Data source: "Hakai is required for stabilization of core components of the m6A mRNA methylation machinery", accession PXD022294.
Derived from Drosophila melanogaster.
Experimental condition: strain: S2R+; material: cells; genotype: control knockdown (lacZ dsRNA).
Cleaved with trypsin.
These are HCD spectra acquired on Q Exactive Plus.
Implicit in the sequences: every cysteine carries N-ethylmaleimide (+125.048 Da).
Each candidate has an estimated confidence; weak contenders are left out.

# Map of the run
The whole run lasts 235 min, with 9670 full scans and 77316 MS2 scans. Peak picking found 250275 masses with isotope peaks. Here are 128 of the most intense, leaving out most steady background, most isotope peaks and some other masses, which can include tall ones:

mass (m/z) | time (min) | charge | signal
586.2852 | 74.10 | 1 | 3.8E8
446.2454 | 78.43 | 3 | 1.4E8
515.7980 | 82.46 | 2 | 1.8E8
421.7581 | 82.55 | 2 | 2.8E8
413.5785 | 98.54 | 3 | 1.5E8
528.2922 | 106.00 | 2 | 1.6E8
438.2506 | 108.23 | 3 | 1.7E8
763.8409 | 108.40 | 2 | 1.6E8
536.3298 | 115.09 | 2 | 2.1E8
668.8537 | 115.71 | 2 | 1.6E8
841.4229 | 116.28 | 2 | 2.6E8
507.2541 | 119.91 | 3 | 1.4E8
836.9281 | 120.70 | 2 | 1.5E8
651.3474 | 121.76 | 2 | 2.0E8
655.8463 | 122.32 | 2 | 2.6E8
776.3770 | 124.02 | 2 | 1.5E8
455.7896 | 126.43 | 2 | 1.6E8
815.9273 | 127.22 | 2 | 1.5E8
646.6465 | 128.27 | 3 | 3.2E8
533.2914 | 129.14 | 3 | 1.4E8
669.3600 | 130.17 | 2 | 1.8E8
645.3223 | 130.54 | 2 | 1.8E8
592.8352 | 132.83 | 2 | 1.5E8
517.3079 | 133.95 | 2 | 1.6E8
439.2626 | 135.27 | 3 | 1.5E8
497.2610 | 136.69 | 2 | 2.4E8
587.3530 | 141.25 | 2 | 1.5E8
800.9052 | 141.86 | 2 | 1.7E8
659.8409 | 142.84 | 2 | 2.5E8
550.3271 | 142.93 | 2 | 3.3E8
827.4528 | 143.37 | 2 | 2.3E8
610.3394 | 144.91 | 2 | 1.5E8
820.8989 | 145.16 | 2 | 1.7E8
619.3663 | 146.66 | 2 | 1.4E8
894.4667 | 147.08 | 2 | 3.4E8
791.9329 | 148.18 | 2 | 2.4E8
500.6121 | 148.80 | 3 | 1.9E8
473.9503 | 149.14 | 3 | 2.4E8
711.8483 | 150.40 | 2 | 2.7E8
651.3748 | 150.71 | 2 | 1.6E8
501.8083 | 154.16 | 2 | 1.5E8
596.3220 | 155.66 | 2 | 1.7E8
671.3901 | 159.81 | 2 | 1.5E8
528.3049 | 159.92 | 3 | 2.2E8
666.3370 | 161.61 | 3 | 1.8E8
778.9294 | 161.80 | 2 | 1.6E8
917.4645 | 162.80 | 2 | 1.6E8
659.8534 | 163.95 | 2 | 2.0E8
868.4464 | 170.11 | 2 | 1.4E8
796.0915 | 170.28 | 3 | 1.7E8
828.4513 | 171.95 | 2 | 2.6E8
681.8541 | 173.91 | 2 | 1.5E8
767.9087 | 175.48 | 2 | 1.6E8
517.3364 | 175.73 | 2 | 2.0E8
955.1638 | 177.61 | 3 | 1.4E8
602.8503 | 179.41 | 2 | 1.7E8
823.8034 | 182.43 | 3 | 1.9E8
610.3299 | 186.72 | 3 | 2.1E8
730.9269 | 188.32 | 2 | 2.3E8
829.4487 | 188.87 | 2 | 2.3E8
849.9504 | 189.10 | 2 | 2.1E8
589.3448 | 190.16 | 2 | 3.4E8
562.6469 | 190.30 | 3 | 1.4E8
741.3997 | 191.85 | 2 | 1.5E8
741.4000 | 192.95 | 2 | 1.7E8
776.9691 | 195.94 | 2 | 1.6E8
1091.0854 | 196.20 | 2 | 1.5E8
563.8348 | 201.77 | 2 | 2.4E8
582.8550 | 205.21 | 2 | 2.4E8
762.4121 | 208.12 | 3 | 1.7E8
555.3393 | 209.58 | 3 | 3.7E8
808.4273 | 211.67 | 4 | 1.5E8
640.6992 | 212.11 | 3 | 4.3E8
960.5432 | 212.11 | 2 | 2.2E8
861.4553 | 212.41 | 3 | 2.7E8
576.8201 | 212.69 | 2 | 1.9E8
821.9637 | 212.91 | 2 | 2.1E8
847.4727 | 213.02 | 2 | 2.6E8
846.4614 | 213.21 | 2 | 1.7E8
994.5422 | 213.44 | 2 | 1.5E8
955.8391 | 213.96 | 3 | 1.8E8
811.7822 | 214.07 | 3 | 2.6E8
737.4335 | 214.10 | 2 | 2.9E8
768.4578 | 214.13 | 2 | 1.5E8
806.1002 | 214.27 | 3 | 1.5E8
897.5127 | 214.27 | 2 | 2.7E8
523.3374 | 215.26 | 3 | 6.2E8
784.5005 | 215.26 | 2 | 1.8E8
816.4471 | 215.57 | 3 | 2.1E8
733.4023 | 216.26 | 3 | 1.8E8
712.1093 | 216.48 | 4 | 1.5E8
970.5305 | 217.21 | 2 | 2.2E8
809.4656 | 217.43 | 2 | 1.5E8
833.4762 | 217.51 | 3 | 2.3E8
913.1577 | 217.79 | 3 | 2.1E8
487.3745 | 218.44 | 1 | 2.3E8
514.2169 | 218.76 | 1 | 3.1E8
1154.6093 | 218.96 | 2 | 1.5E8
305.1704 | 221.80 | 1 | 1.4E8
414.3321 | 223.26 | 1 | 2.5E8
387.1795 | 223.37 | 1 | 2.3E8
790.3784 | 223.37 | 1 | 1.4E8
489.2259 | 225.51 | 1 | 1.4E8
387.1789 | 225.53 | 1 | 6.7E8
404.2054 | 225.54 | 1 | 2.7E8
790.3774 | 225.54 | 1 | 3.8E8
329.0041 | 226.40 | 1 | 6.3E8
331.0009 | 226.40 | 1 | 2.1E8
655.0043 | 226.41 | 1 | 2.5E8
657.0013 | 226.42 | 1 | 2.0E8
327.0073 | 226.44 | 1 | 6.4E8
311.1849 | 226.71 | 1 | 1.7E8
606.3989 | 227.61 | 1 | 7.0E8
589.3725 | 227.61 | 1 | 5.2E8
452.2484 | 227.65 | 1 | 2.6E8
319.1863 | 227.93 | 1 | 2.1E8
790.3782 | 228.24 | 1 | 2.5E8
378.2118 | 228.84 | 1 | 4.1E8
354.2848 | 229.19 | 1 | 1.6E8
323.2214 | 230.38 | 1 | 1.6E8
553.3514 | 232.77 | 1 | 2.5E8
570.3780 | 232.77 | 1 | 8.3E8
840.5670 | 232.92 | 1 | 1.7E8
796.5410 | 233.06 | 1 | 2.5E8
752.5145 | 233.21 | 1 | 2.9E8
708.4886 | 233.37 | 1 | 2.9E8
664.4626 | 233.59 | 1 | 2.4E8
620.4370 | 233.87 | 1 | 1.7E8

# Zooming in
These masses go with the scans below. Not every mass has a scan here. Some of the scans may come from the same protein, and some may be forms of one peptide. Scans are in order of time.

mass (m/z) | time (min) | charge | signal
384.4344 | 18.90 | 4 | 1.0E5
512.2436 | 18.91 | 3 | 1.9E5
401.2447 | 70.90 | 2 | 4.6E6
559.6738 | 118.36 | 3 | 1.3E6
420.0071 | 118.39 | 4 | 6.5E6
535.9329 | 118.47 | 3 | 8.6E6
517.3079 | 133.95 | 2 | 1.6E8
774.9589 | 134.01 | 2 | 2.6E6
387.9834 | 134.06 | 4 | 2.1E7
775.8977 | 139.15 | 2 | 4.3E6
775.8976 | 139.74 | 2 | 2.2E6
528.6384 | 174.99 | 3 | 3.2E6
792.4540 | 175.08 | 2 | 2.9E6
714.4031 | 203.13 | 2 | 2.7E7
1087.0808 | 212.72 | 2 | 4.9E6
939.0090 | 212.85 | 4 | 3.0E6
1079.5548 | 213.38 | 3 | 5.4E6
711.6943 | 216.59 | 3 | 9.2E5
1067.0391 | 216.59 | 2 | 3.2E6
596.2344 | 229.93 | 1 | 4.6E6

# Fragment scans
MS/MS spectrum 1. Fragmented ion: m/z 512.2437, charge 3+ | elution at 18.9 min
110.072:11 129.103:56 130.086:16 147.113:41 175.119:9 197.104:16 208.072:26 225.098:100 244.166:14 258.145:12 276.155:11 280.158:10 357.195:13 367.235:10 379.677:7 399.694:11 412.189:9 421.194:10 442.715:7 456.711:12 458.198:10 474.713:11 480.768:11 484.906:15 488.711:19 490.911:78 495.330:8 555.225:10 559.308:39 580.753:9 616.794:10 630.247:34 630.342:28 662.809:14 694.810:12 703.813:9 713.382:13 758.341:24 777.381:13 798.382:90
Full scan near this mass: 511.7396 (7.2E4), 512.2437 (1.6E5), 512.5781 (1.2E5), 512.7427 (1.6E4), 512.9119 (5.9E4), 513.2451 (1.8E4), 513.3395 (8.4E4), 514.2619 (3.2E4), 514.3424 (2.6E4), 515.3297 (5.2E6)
Best candidate: ADRDGDKM(+15.99)APSVEK
Estimated confidence: almost certain, 99%
From: Dynein heavy chain, cytoplasmic (Dhc64C, P37276)
Peaks accounted for:
y1-H2O	129.103
y1-NH3	130.086
y1	147.113
y2-H2O	258.145
y2	276.155
y5++	280.158
b7++	379.677
b4	458.198
b9++	488.711
precursor-CH4SO+++	490.911
y5	559.308
b11++	580.753
b6	630.247
y6	630.342
b13++	694.810
y7-CH4SO	713.382
b7	758.341
y7	777.381

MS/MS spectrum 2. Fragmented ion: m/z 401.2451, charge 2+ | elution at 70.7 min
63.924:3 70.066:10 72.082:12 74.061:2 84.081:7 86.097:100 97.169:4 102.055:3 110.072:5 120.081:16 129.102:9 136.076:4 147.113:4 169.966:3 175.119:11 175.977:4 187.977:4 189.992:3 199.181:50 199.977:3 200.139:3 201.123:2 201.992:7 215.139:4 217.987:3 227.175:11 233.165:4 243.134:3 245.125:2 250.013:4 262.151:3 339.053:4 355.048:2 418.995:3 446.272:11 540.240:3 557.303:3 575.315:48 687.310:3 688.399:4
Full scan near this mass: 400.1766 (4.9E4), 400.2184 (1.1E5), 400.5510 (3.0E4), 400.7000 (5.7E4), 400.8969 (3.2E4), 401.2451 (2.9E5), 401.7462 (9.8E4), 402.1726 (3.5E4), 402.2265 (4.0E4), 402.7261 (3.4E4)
Best candidate: LIEAISR
Estimated confidence: more likely than not, 70%
Other contenders: LLELASR (less likely, 10%); other (less likely, 20%)
More than one peptide fits the precursor and some of the fragments.
From: Dynein heavy chain, cytoplasmic (Dhc64C, P37276), if the peptide is right
Peaks accounted for (first sequence):
immonium L/I	86.097
immonium E	102.055
y1	175.119
a2	199.181
int IS	201.123
int IE-CO	215.139
b2	227.175
int IE	243.134
y2-NH3	245.125
y2	262.151
y4	446.272
y5-H2O	557.303
y5	575.315
y6	688.399

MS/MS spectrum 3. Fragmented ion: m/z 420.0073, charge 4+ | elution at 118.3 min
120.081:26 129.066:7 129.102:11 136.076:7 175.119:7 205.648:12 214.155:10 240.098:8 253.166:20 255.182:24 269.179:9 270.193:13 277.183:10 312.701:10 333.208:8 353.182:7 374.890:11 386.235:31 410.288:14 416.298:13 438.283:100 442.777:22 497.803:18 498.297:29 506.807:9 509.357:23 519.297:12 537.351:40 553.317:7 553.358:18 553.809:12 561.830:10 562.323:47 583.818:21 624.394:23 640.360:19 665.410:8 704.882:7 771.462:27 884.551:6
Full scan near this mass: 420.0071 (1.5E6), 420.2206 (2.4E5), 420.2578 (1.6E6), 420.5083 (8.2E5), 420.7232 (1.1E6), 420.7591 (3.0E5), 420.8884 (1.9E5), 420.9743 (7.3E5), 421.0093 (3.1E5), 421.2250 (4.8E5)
Best candidate: IRPAVQQIFAHLRK
Estimated confidence: almost certain, 99%
From: Dynein heavy chain, cytoplasmic (Dhc64C, P37276)
Peaks accounted for:
immonium F	120.081
y1-H2O	129.102
b3-H2O++	175.119
b2-NH3	253.166
b5++	269.179
b2	270.193
y4++	277.183
y5++	312.701
b6++	333.208
y6++	386.235
a4	410.288
y3	416.298
b4	438.283
y7++	442.777
y8-NH3++	498.297
y8++	506.807
a5	509.357
b5	537.351
y4	553.358
y9-NH3++	562.323
y5	624.394
b6	665.410
y6	771.462
y7	884.551

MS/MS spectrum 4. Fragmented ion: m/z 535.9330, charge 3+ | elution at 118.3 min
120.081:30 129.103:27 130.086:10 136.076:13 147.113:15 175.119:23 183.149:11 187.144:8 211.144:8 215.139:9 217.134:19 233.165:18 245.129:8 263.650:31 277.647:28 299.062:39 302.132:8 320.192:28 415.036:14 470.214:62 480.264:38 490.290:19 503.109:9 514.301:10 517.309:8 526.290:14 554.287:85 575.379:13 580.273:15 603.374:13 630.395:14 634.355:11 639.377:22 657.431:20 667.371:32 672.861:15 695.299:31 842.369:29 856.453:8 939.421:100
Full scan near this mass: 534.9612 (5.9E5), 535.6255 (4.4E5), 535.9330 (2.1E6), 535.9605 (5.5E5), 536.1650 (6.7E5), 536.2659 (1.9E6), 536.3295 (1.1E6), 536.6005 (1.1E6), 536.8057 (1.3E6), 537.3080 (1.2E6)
Best candidate: RLM(+15.99)HIPFDEFER
Estimated confidence: almost certain, 99%
From: Dynein heavy chain, cytoplasmic (Dhc64C, P37276)
Peaks accounted for:
immonium F	120.081
y1	175.119
int IP-CO	183.149
int IP	211.144
int PF-CO	217.134
int PF	245.129
b4++	277.647
y7++	470.214
b4-CH4SO	490.290
a4	526.290
b4	554.287
y4	580.273
b5-CH4SO	603.374
a5	639.377
b5	667.371
y5	695.299
y6	842.369
y7	939.421

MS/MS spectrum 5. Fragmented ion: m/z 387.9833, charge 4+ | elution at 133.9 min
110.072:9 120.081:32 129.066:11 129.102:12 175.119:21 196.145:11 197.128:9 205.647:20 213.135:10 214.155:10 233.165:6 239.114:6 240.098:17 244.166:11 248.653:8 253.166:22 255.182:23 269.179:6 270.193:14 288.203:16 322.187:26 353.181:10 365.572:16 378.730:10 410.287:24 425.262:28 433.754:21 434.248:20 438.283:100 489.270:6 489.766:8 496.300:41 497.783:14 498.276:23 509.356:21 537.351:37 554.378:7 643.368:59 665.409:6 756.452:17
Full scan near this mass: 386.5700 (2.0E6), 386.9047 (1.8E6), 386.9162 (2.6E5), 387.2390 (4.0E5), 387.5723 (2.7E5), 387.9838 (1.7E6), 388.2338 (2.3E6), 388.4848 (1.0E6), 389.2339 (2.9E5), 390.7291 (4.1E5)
Compared with scan 3, the neutral mass is about 128.10 Da lighter. Recurring here: scan 3's b2, b4, b5, b5++ and b6. Moved by the same mass, divided by the ion's charge: scan 3's y3 to 288.203 (y2 here), y4 to 425.262 (y3 here), y4++ to 213.135 (y3++ here), y5 to 496.300 (y4 here), y5++ to 248.653 (y4++ here).
Best candidate: IRPAVQQIFAHLR
Estimated confidence: almost certain, 99%
From: Dynein heavy chain, cytoplasmic (Dhc64C, P37276)
Peaks accounted for:
immonium H	110.072
immonium F	120.081
y1	175.119
y3++	213.135
y4++	248.653
b2-NH3	253.166
b5++	269.179
b2	270.193
y2	288.203
y5++	322.187
y6++	378.730
a4	410.287
y3	425.262
y7-NH3++	434.248
b4	438.283
y4	496.300
y8-NH3++	498.276
a5	509.356
b5	537.351
y5	643.368
b6	665.409
y6	756.452

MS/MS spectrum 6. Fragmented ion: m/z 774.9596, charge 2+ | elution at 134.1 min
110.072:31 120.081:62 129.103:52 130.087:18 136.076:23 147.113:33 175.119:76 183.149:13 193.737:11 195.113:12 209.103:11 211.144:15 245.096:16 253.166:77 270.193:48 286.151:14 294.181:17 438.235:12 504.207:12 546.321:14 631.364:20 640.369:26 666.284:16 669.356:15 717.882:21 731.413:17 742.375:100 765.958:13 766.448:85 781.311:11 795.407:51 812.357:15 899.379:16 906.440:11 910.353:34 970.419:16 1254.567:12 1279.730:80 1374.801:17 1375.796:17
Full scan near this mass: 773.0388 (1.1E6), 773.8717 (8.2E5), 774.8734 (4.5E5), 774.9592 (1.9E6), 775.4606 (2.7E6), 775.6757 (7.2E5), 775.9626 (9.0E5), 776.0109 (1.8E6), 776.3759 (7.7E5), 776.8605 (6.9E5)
Best candidate: IRPAVQQIFAHLR
Estimated confidence: highly likely, 90%
From: Dynein heavy chain, cytoplasmic (Dhc64C, P37276)
Peaks accounted for:
immonium H	110.072
immonium F	120.081
y1	175.119
int AH	209.103
b2-NH3	253.166
b2	270.193
b11++	631.364
y11++	640.369
precursor-H2O++	765.958
precursor-NH3++	766.448
y11	1279.730
b12	1374.801
b12 isotope	1375.796

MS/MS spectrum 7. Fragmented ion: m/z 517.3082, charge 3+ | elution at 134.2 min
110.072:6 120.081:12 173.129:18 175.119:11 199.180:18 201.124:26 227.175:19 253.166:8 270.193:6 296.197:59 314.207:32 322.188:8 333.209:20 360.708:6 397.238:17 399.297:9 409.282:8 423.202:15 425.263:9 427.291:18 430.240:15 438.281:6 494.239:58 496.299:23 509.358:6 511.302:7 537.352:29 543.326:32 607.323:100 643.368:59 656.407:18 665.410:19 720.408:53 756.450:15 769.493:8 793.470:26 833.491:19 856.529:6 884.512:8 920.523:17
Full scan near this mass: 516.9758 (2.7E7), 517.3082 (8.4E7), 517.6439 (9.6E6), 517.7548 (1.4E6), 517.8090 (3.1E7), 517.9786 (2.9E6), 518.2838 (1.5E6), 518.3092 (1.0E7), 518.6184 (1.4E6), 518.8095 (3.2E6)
Best candidate: IRPAVQQIFAHLR picked at isotope +1
Estimated confidence: almost certain, 99%
From: Dynein heavy chain, cytoplasmic (Dhc64C, P37276)
Peaks accounted for:
immonium H	110.072
immonium F	120.081
y1	175.119
b2-NH3	253.166
b2	270.193
y5++	322.188
b6++	333.209
b7++	397.238
y3	425.263
b4	438.281
y4	496.299
a5	509.358
precursor-NH3+++	511.302
b5	537.352
y5	643.368
b6	665.410
y6	756.450
b7	793.470
y7	884.512

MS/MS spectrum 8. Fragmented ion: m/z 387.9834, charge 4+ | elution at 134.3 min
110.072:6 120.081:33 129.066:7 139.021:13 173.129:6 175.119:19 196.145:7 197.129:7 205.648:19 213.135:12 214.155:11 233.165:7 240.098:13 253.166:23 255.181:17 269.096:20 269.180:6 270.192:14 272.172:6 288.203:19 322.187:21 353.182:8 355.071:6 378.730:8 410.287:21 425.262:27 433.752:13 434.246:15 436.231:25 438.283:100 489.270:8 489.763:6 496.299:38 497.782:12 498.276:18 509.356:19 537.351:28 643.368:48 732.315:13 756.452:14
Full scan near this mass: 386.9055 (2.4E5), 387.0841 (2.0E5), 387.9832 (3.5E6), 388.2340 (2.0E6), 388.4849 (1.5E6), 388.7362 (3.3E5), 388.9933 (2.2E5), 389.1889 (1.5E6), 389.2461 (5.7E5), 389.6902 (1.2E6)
The same precursor as scan 5 and at about the same time. Shared peaks include that scan's y2, y3, y3++, y4, y5, y5++, y6 and y6++.
Best candidate: IRPAVQQIFAHLR
Estimated confidence: almost certain, 99%
From: Dynein heavy chain, cytoplasmic (Dhc64C, P37276)
Peaks accounted for:
immonium H	110.072
immonium F	120.081
y1	175.119
y3++	213.135
b2-NH3	253.166
b5++	269.180
b2	270.192
y2	288.203
y5++	322.187
y6++	378.730
a4	410.287
y3	425.262
y7-NH3++	434.246
b4	438.283
y4	496.299
y8-NH3++	498.276
a5	509.356
b5	537.351
y5	643.368
y6	756.452

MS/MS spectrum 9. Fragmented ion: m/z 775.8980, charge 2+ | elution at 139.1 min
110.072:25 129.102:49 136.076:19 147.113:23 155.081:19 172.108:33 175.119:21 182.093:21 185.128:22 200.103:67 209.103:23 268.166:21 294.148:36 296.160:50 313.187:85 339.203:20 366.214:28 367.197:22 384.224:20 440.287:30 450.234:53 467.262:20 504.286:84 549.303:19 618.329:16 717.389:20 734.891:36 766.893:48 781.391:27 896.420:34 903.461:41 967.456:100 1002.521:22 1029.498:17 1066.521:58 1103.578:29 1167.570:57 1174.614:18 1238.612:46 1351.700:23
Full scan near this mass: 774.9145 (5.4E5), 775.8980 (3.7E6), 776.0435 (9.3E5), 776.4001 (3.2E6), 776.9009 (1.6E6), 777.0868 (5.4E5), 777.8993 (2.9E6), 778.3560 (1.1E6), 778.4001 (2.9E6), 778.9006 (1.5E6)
Best candidate: QALATVADYNPLM(+15.99)K
Estimated confidence: almost certain, 99%
From: Dynein heavy chain, cytoplasmic (Dhc64C, P37276)
Peaks accounted for:
y1-H2O	129.102
immonium Y	136.076
y1	147.113
a2	172.108
b2-H2O	182.093
int AL	185.128
b2	200.103
y2	294.148
b3-NH3	296.160
b3	313.187
b4-H2O	366.214
b4-NH3	367.197
b4	384.224
y4-CH4SO	440.287
b5-H2O	467.262
y4	504.286
y5	618.329
y6-CH4SO	717.389
precursor-H2O++	766.893
y6	781.391
y7	896.420
y8-CH4SO	903.461
y8	967.456
y9-CH4SO	1002.521
b10-H2O	1029.498
y9	1066.521
y10-CH4SO	1103.578
y10	1167.570
y11-CH4SO	1174.614
y11	1238.612
y12	1351.700

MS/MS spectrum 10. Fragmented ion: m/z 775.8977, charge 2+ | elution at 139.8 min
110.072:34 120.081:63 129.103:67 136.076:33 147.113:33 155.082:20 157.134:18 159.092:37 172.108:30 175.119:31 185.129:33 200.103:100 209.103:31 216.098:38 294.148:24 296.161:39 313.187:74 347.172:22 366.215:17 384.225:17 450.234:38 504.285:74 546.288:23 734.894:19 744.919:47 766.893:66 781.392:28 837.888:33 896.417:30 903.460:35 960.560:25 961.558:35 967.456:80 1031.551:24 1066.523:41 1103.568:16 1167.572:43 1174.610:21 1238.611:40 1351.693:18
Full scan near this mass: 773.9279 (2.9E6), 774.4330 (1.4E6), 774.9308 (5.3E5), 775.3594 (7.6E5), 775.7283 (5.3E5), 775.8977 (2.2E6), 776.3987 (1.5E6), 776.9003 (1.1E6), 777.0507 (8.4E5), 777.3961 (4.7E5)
Same precursor as scan 9. Shared peaks include that scan's y4, y6, y7, y8, y9, y10, y11 and y12.
Best candidate: QALATVADYNPLM(+15.99)K
Estimated confidence: almost certain, 99%
From: Dynein heavy chain, cytoplasmic (Dhc64C, P37276)
Peaks accounted for:
y1-H2O	129.103
immonium Y	136.076
y1	147.113
int AL-CO	157.134
a2	172.108
int AL	185.129
b2	200.103
y2	294.148
b3-NH3	296.161
b3	313.187
b4-H2O	366.215
b4	384.225
y4	504.285
precursor-H2O++	766.893
y6	781.392
y7	896.417
y8-CH4SO	903.460
y8	967.456
y9	1066.523
y10-CH4SO	1103.568
y10	1167.572
y11-CH4SO	1174.610
y11	1238.611
y12	1351.693

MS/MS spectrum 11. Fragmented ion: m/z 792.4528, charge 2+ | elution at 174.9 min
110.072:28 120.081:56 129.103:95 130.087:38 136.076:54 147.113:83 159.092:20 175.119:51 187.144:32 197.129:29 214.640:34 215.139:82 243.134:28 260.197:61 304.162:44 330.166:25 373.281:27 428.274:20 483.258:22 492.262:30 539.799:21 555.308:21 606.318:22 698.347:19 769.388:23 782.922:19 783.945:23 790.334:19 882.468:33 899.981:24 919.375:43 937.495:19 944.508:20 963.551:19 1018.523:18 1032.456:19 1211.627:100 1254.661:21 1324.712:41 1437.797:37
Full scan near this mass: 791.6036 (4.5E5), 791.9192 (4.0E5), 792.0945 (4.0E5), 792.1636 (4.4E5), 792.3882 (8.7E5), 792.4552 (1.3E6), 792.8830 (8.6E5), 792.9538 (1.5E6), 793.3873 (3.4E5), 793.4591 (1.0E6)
Best candidate: RESPEVALTLDILK
Estimated confidence: almost certain, 99%
From: Dynein heavy chain, cytoplasmic (Dhc64C, P37276)
Peaks accounted for:
y1-H2O	129.103
y1-NH3	130.087
y1	147.113
int LT-CO	187.144
int LT-H2O	197.129
int LT	215.139
y2	260.197
int TLD	330.166
y3	373.281
b9-H2O++	483.258
b9++	492.262
b10-H2O++	539.799
b11++	606.318
b6	698.347
b7	769.388
precursor-NH3++	783.945
b8	882.468
b11	1211.627
b12	1324.712
b13	1437.797

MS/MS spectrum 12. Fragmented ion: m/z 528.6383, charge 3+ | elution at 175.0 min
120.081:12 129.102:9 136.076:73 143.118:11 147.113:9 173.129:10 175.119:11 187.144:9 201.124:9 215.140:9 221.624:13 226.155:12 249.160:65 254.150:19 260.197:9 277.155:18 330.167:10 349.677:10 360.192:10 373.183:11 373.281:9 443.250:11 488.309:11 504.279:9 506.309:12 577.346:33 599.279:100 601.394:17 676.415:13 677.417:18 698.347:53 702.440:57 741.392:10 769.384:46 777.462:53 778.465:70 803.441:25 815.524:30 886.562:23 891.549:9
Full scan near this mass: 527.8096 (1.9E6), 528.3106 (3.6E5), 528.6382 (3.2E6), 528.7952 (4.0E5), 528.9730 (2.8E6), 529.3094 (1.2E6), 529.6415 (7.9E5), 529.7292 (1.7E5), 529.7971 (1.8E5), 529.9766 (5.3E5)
Same neutral mass as scan 11, in a different charge state and at about the same time. The peaks in common include that scan's b6, b7, y1, y2 and y3.
Best candidate: RESPEVALTLDILK
Estimated confidence: almost certain, 99%
From: Dynein heavy chain, cytoplasmic (Dhc64C, P37276)
Peaks accounted for:
y1-H2O	129.102
y1	147.113
y3++	187.144
int LT	215.140
y2	260.197
int TLD	330.167
b6++	349.677
b3	373.183
y3	373.281
int LTLD	443.250
y4	488.309
b5	599.279
y5	601.394
b6	698.347
y6	702.440
a7	741.392
b7	769.384
y7	815.524
y8	886.562
Looks chimeric with: YLTVAAIFR [z=2] - y1 175.119, b2 277.155, y4 506.309, y5 577.346, y6 676.415, y7 777.462

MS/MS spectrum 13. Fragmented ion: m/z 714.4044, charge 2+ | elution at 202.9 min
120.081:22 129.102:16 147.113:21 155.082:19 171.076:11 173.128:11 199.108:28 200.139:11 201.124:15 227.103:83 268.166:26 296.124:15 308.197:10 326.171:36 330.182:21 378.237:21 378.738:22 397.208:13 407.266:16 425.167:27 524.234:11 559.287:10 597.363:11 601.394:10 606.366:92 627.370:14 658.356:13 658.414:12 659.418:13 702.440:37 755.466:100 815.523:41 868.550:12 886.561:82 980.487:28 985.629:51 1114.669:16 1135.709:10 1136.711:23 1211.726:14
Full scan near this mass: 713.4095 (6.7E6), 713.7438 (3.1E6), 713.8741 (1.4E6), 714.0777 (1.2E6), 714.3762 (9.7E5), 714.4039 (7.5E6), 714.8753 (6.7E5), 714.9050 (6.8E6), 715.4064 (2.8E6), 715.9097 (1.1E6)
Compared with scan 12, the neutral mass is about 156.10 Da lighter. Recurring here: scan 12's y1, y5, y6, y7 and y8.
Best candidate: ESPEVALTLDILK
Estimated confidence: almost certain, 99%
From: Dynein heavy chain, cytoplasmic (Dhc64C, P37276)
Peaks accounted for:
y1-H2O	129.102
y1	147.113
int PE-CO	199.108
int PE	227.103
b3-H2O	296.124
int PEV	326.171
int PEVA	397.208
b4-H2O	425.167
b5-H2O	524.234
y11-H2O++	597.363
y5	601.394
y11++	606.366
y6	702.440
y7	815.523
y8-H2O	868.550
y8	886.561
y9	985.629
y10	1114.669
y11	1211.726

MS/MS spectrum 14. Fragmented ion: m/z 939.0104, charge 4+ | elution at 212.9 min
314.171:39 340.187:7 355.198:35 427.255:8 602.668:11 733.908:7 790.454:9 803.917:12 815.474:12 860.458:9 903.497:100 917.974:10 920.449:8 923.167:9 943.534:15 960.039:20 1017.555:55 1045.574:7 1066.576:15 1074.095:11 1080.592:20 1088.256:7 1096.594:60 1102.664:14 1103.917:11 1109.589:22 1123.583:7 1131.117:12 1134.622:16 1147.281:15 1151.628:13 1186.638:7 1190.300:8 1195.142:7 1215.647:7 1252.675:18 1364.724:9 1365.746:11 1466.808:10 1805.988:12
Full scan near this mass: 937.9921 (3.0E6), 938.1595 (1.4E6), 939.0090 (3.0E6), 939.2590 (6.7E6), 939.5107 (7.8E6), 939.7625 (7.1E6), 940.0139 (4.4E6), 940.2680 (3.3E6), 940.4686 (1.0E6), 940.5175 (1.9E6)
Best candidate: LAELEM(+15.99)GLLHLQQNIDIPEITLTAHQTVNNVIR
Estimated confidence: highly likely, 90%
From: Dynein heavy chain, cytoplasmic (Dhc64C, P37276)
Peaks accounted for:
b3	314.171
int IPE	340.187
b4	427.255
y16+++	602.668
y13++	733.908
y14++	790.454
b14++	803.917
y7	815.474
b15++	860.458
y16++	903.497
b16++	917.974
y24+++	923.167
y8	943.534
y17++	960.039
y18++	1017.555
y28+++	1066.576
y19++	1074.095
y9	1080.592
y29+++	1109.589
b10	1123.583
y20++	1131.117
y30+++	1147.281
y10	1151.628
y21-NH3++	1186.638
y31+++	1190.300
y21++	1195.142
y11	1252.675
b12	1364.724
y13	1466.808
y16	1805.988

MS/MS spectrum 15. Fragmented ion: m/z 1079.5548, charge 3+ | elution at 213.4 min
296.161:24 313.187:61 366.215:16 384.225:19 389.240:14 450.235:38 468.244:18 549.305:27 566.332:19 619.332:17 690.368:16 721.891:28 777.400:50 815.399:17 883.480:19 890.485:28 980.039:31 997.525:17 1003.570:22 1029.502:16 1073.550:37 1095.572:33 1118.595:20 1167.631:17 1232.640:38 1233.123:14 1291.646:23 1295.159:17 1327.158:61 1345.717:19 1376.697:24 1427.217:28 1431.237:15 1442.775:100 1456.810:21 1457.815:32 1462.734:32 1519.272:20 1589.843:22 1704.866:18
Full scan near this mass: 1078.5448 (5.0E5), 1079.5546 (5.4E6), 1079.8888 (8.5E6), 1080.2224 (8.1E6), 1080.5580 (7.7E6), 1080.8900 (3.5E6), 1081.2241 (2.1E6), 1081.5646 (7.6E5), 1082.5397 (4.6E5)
Best candidate: QALATVADYNPLM(+15.99)KDFPINDLLSATELEK
Estimated confidence: almost certain, 99%
From: Dynein heavy chain, cytoplasmic (Dhc64C, P37276)
Peaks accounted for:
b3-NH3	296.161
b3	313.187
b4-H2O	366.215
b4	384.225
y3	389.240
b5-NH3	468.244
b6-H2O	566.332
y5	619.332
y6	690.368
y13++	721.891
y7	777.400
b15-H2O++	815.399
y8	890.485
y9	1003.570
b10-H2O	1029.502
precursor-H2O+++	1073.550
y19++	1095.572
y10	1118.595
y11	1232.640
y22++	1291.646
y23-CH4SO++	1295.159
y23++	1327.158
y12	1345.717
y24++	1376.697
y25++	1427.217
y13	1442.775
y26++	1462.734
y27++	1519.272
y14	1589.843
y15	1704.866

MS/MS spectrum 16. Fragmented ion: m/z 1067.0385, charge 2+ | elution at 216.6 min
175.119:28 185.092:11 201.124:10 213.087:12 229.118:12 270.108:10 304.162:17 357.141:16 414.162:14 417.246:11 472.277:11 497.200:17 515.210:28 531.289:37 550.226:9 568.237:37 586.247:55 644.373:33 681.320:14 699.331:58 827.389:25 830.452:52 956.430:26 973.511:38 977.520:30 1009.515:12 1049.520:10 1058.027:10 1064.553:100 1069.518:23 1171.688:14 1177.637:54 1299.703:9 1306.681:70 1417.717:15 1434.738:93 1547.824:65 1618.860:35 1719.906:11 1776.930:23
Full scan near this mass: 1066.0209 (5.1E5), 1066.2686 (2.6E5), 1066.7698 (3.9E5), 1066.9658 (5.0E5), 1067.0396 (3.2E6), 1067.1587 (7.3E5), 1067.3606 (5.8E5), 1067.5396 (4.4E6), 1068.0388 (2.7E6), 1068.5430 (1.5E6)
Best candidate: DPGSGTALQEISFWLNLER
Estimated confidence: almost certain, 99%
From: Dynein heavy chain, cytoplasmic (Dhc64C, P37276)
Peaks accounted for:
y1	175.119
a2	185.092
int IS	201.124
b2	213.087
b3	270.108
y2	304.162
b4	357.141
b5	414.162
y3	417.246
b6-H2O	497.200
b6	515.210
y4	531.289
b7-H2O	568.237
b7	586.247
y5	644.373
b8-H2O	681.320
b8	699.331
b9	827.389
y6	830.452
b10	956.430
y7	977.520
y18++	1009.515
precursor-H2O++	1058.027
y8	1064.553
b11	1069.518
y9	1177.637
y10	1306.681
y11-NH3	1417.717
y11	1434.738
y12	1547.824
y13	1618.860
y14	1719.906
y15	1776.930

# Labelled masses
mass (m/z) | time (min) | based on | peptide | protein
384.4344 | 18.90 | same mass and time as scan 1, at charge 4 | ADRDGDKM(+15.99)APSVEK | Dhc64C
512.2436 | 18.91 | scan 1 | ADRDGDKM(+15.99)APSVEK | Dhc64C
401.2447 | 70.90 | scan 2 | LIEAISR (uncertain) | Dhc64C, if the peptide is right
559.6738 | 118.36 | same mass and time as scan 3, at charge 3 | IRPAVQQIFAHLRK | Dhc64C
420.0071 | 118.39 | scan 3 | IRPAVQQIFAHLRK | Dhc64C
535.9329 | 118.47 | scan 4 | RLM(+15.99)HIPFDEFER | Dhc64C
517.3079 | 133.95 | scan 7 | IRPAVQQIFAHLR picked at isotope +1 | Dhc64C
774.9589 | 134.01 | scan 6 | IRPAVQQIFAHLR | Dhc64C
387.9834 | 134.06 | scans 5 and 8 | IRPAVQQIFAHLR | Dhc64C
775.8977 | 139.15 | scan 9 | QALATVADYNPLM(+15.99)K | Dhc64C
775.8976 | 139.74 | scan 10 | QALATVADYNPLM(+15.99)K | Dhc64C
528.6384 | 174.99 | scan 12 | RESPEVALTLDILK | Dhc64C
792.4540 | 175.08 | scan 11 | RESPEVALTLDILK | Dhc64C
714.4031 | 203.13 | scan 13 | ESPEVALTLDILK | Dhc64C
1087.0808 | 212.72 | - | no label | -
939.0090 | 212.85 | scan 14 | LAELEM(+15.99)GLLHLQQNIDIPEITLTAHQTVNNVIR | Dhc64C
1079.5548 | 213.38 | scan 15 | QALATVADYNPLM(+15.99)KDFPINDLLSATELEK | Dhc64C
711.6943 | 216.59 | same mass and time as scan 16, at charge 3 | DPGSGTALQEISFWLNLER | Dhc64C
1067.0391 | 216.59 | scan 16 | DPGSGTALQEISFWLNLER | Dhc64C
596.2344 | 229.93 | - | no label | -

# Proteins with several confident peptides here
- Scans 1, 3, 4, 5, 6, 7, 8, 9, 10, 11, 12, 13, 14, 15 and 16: 10 peptides of Dynein heavy chain, cytoplasmic (Dhc64C, P37276). These scans cover residues 171-184, 186-218, 265-283, 292-305, 324-366 and 400-411 of its 4639 residues. Scan 2 may belong here too.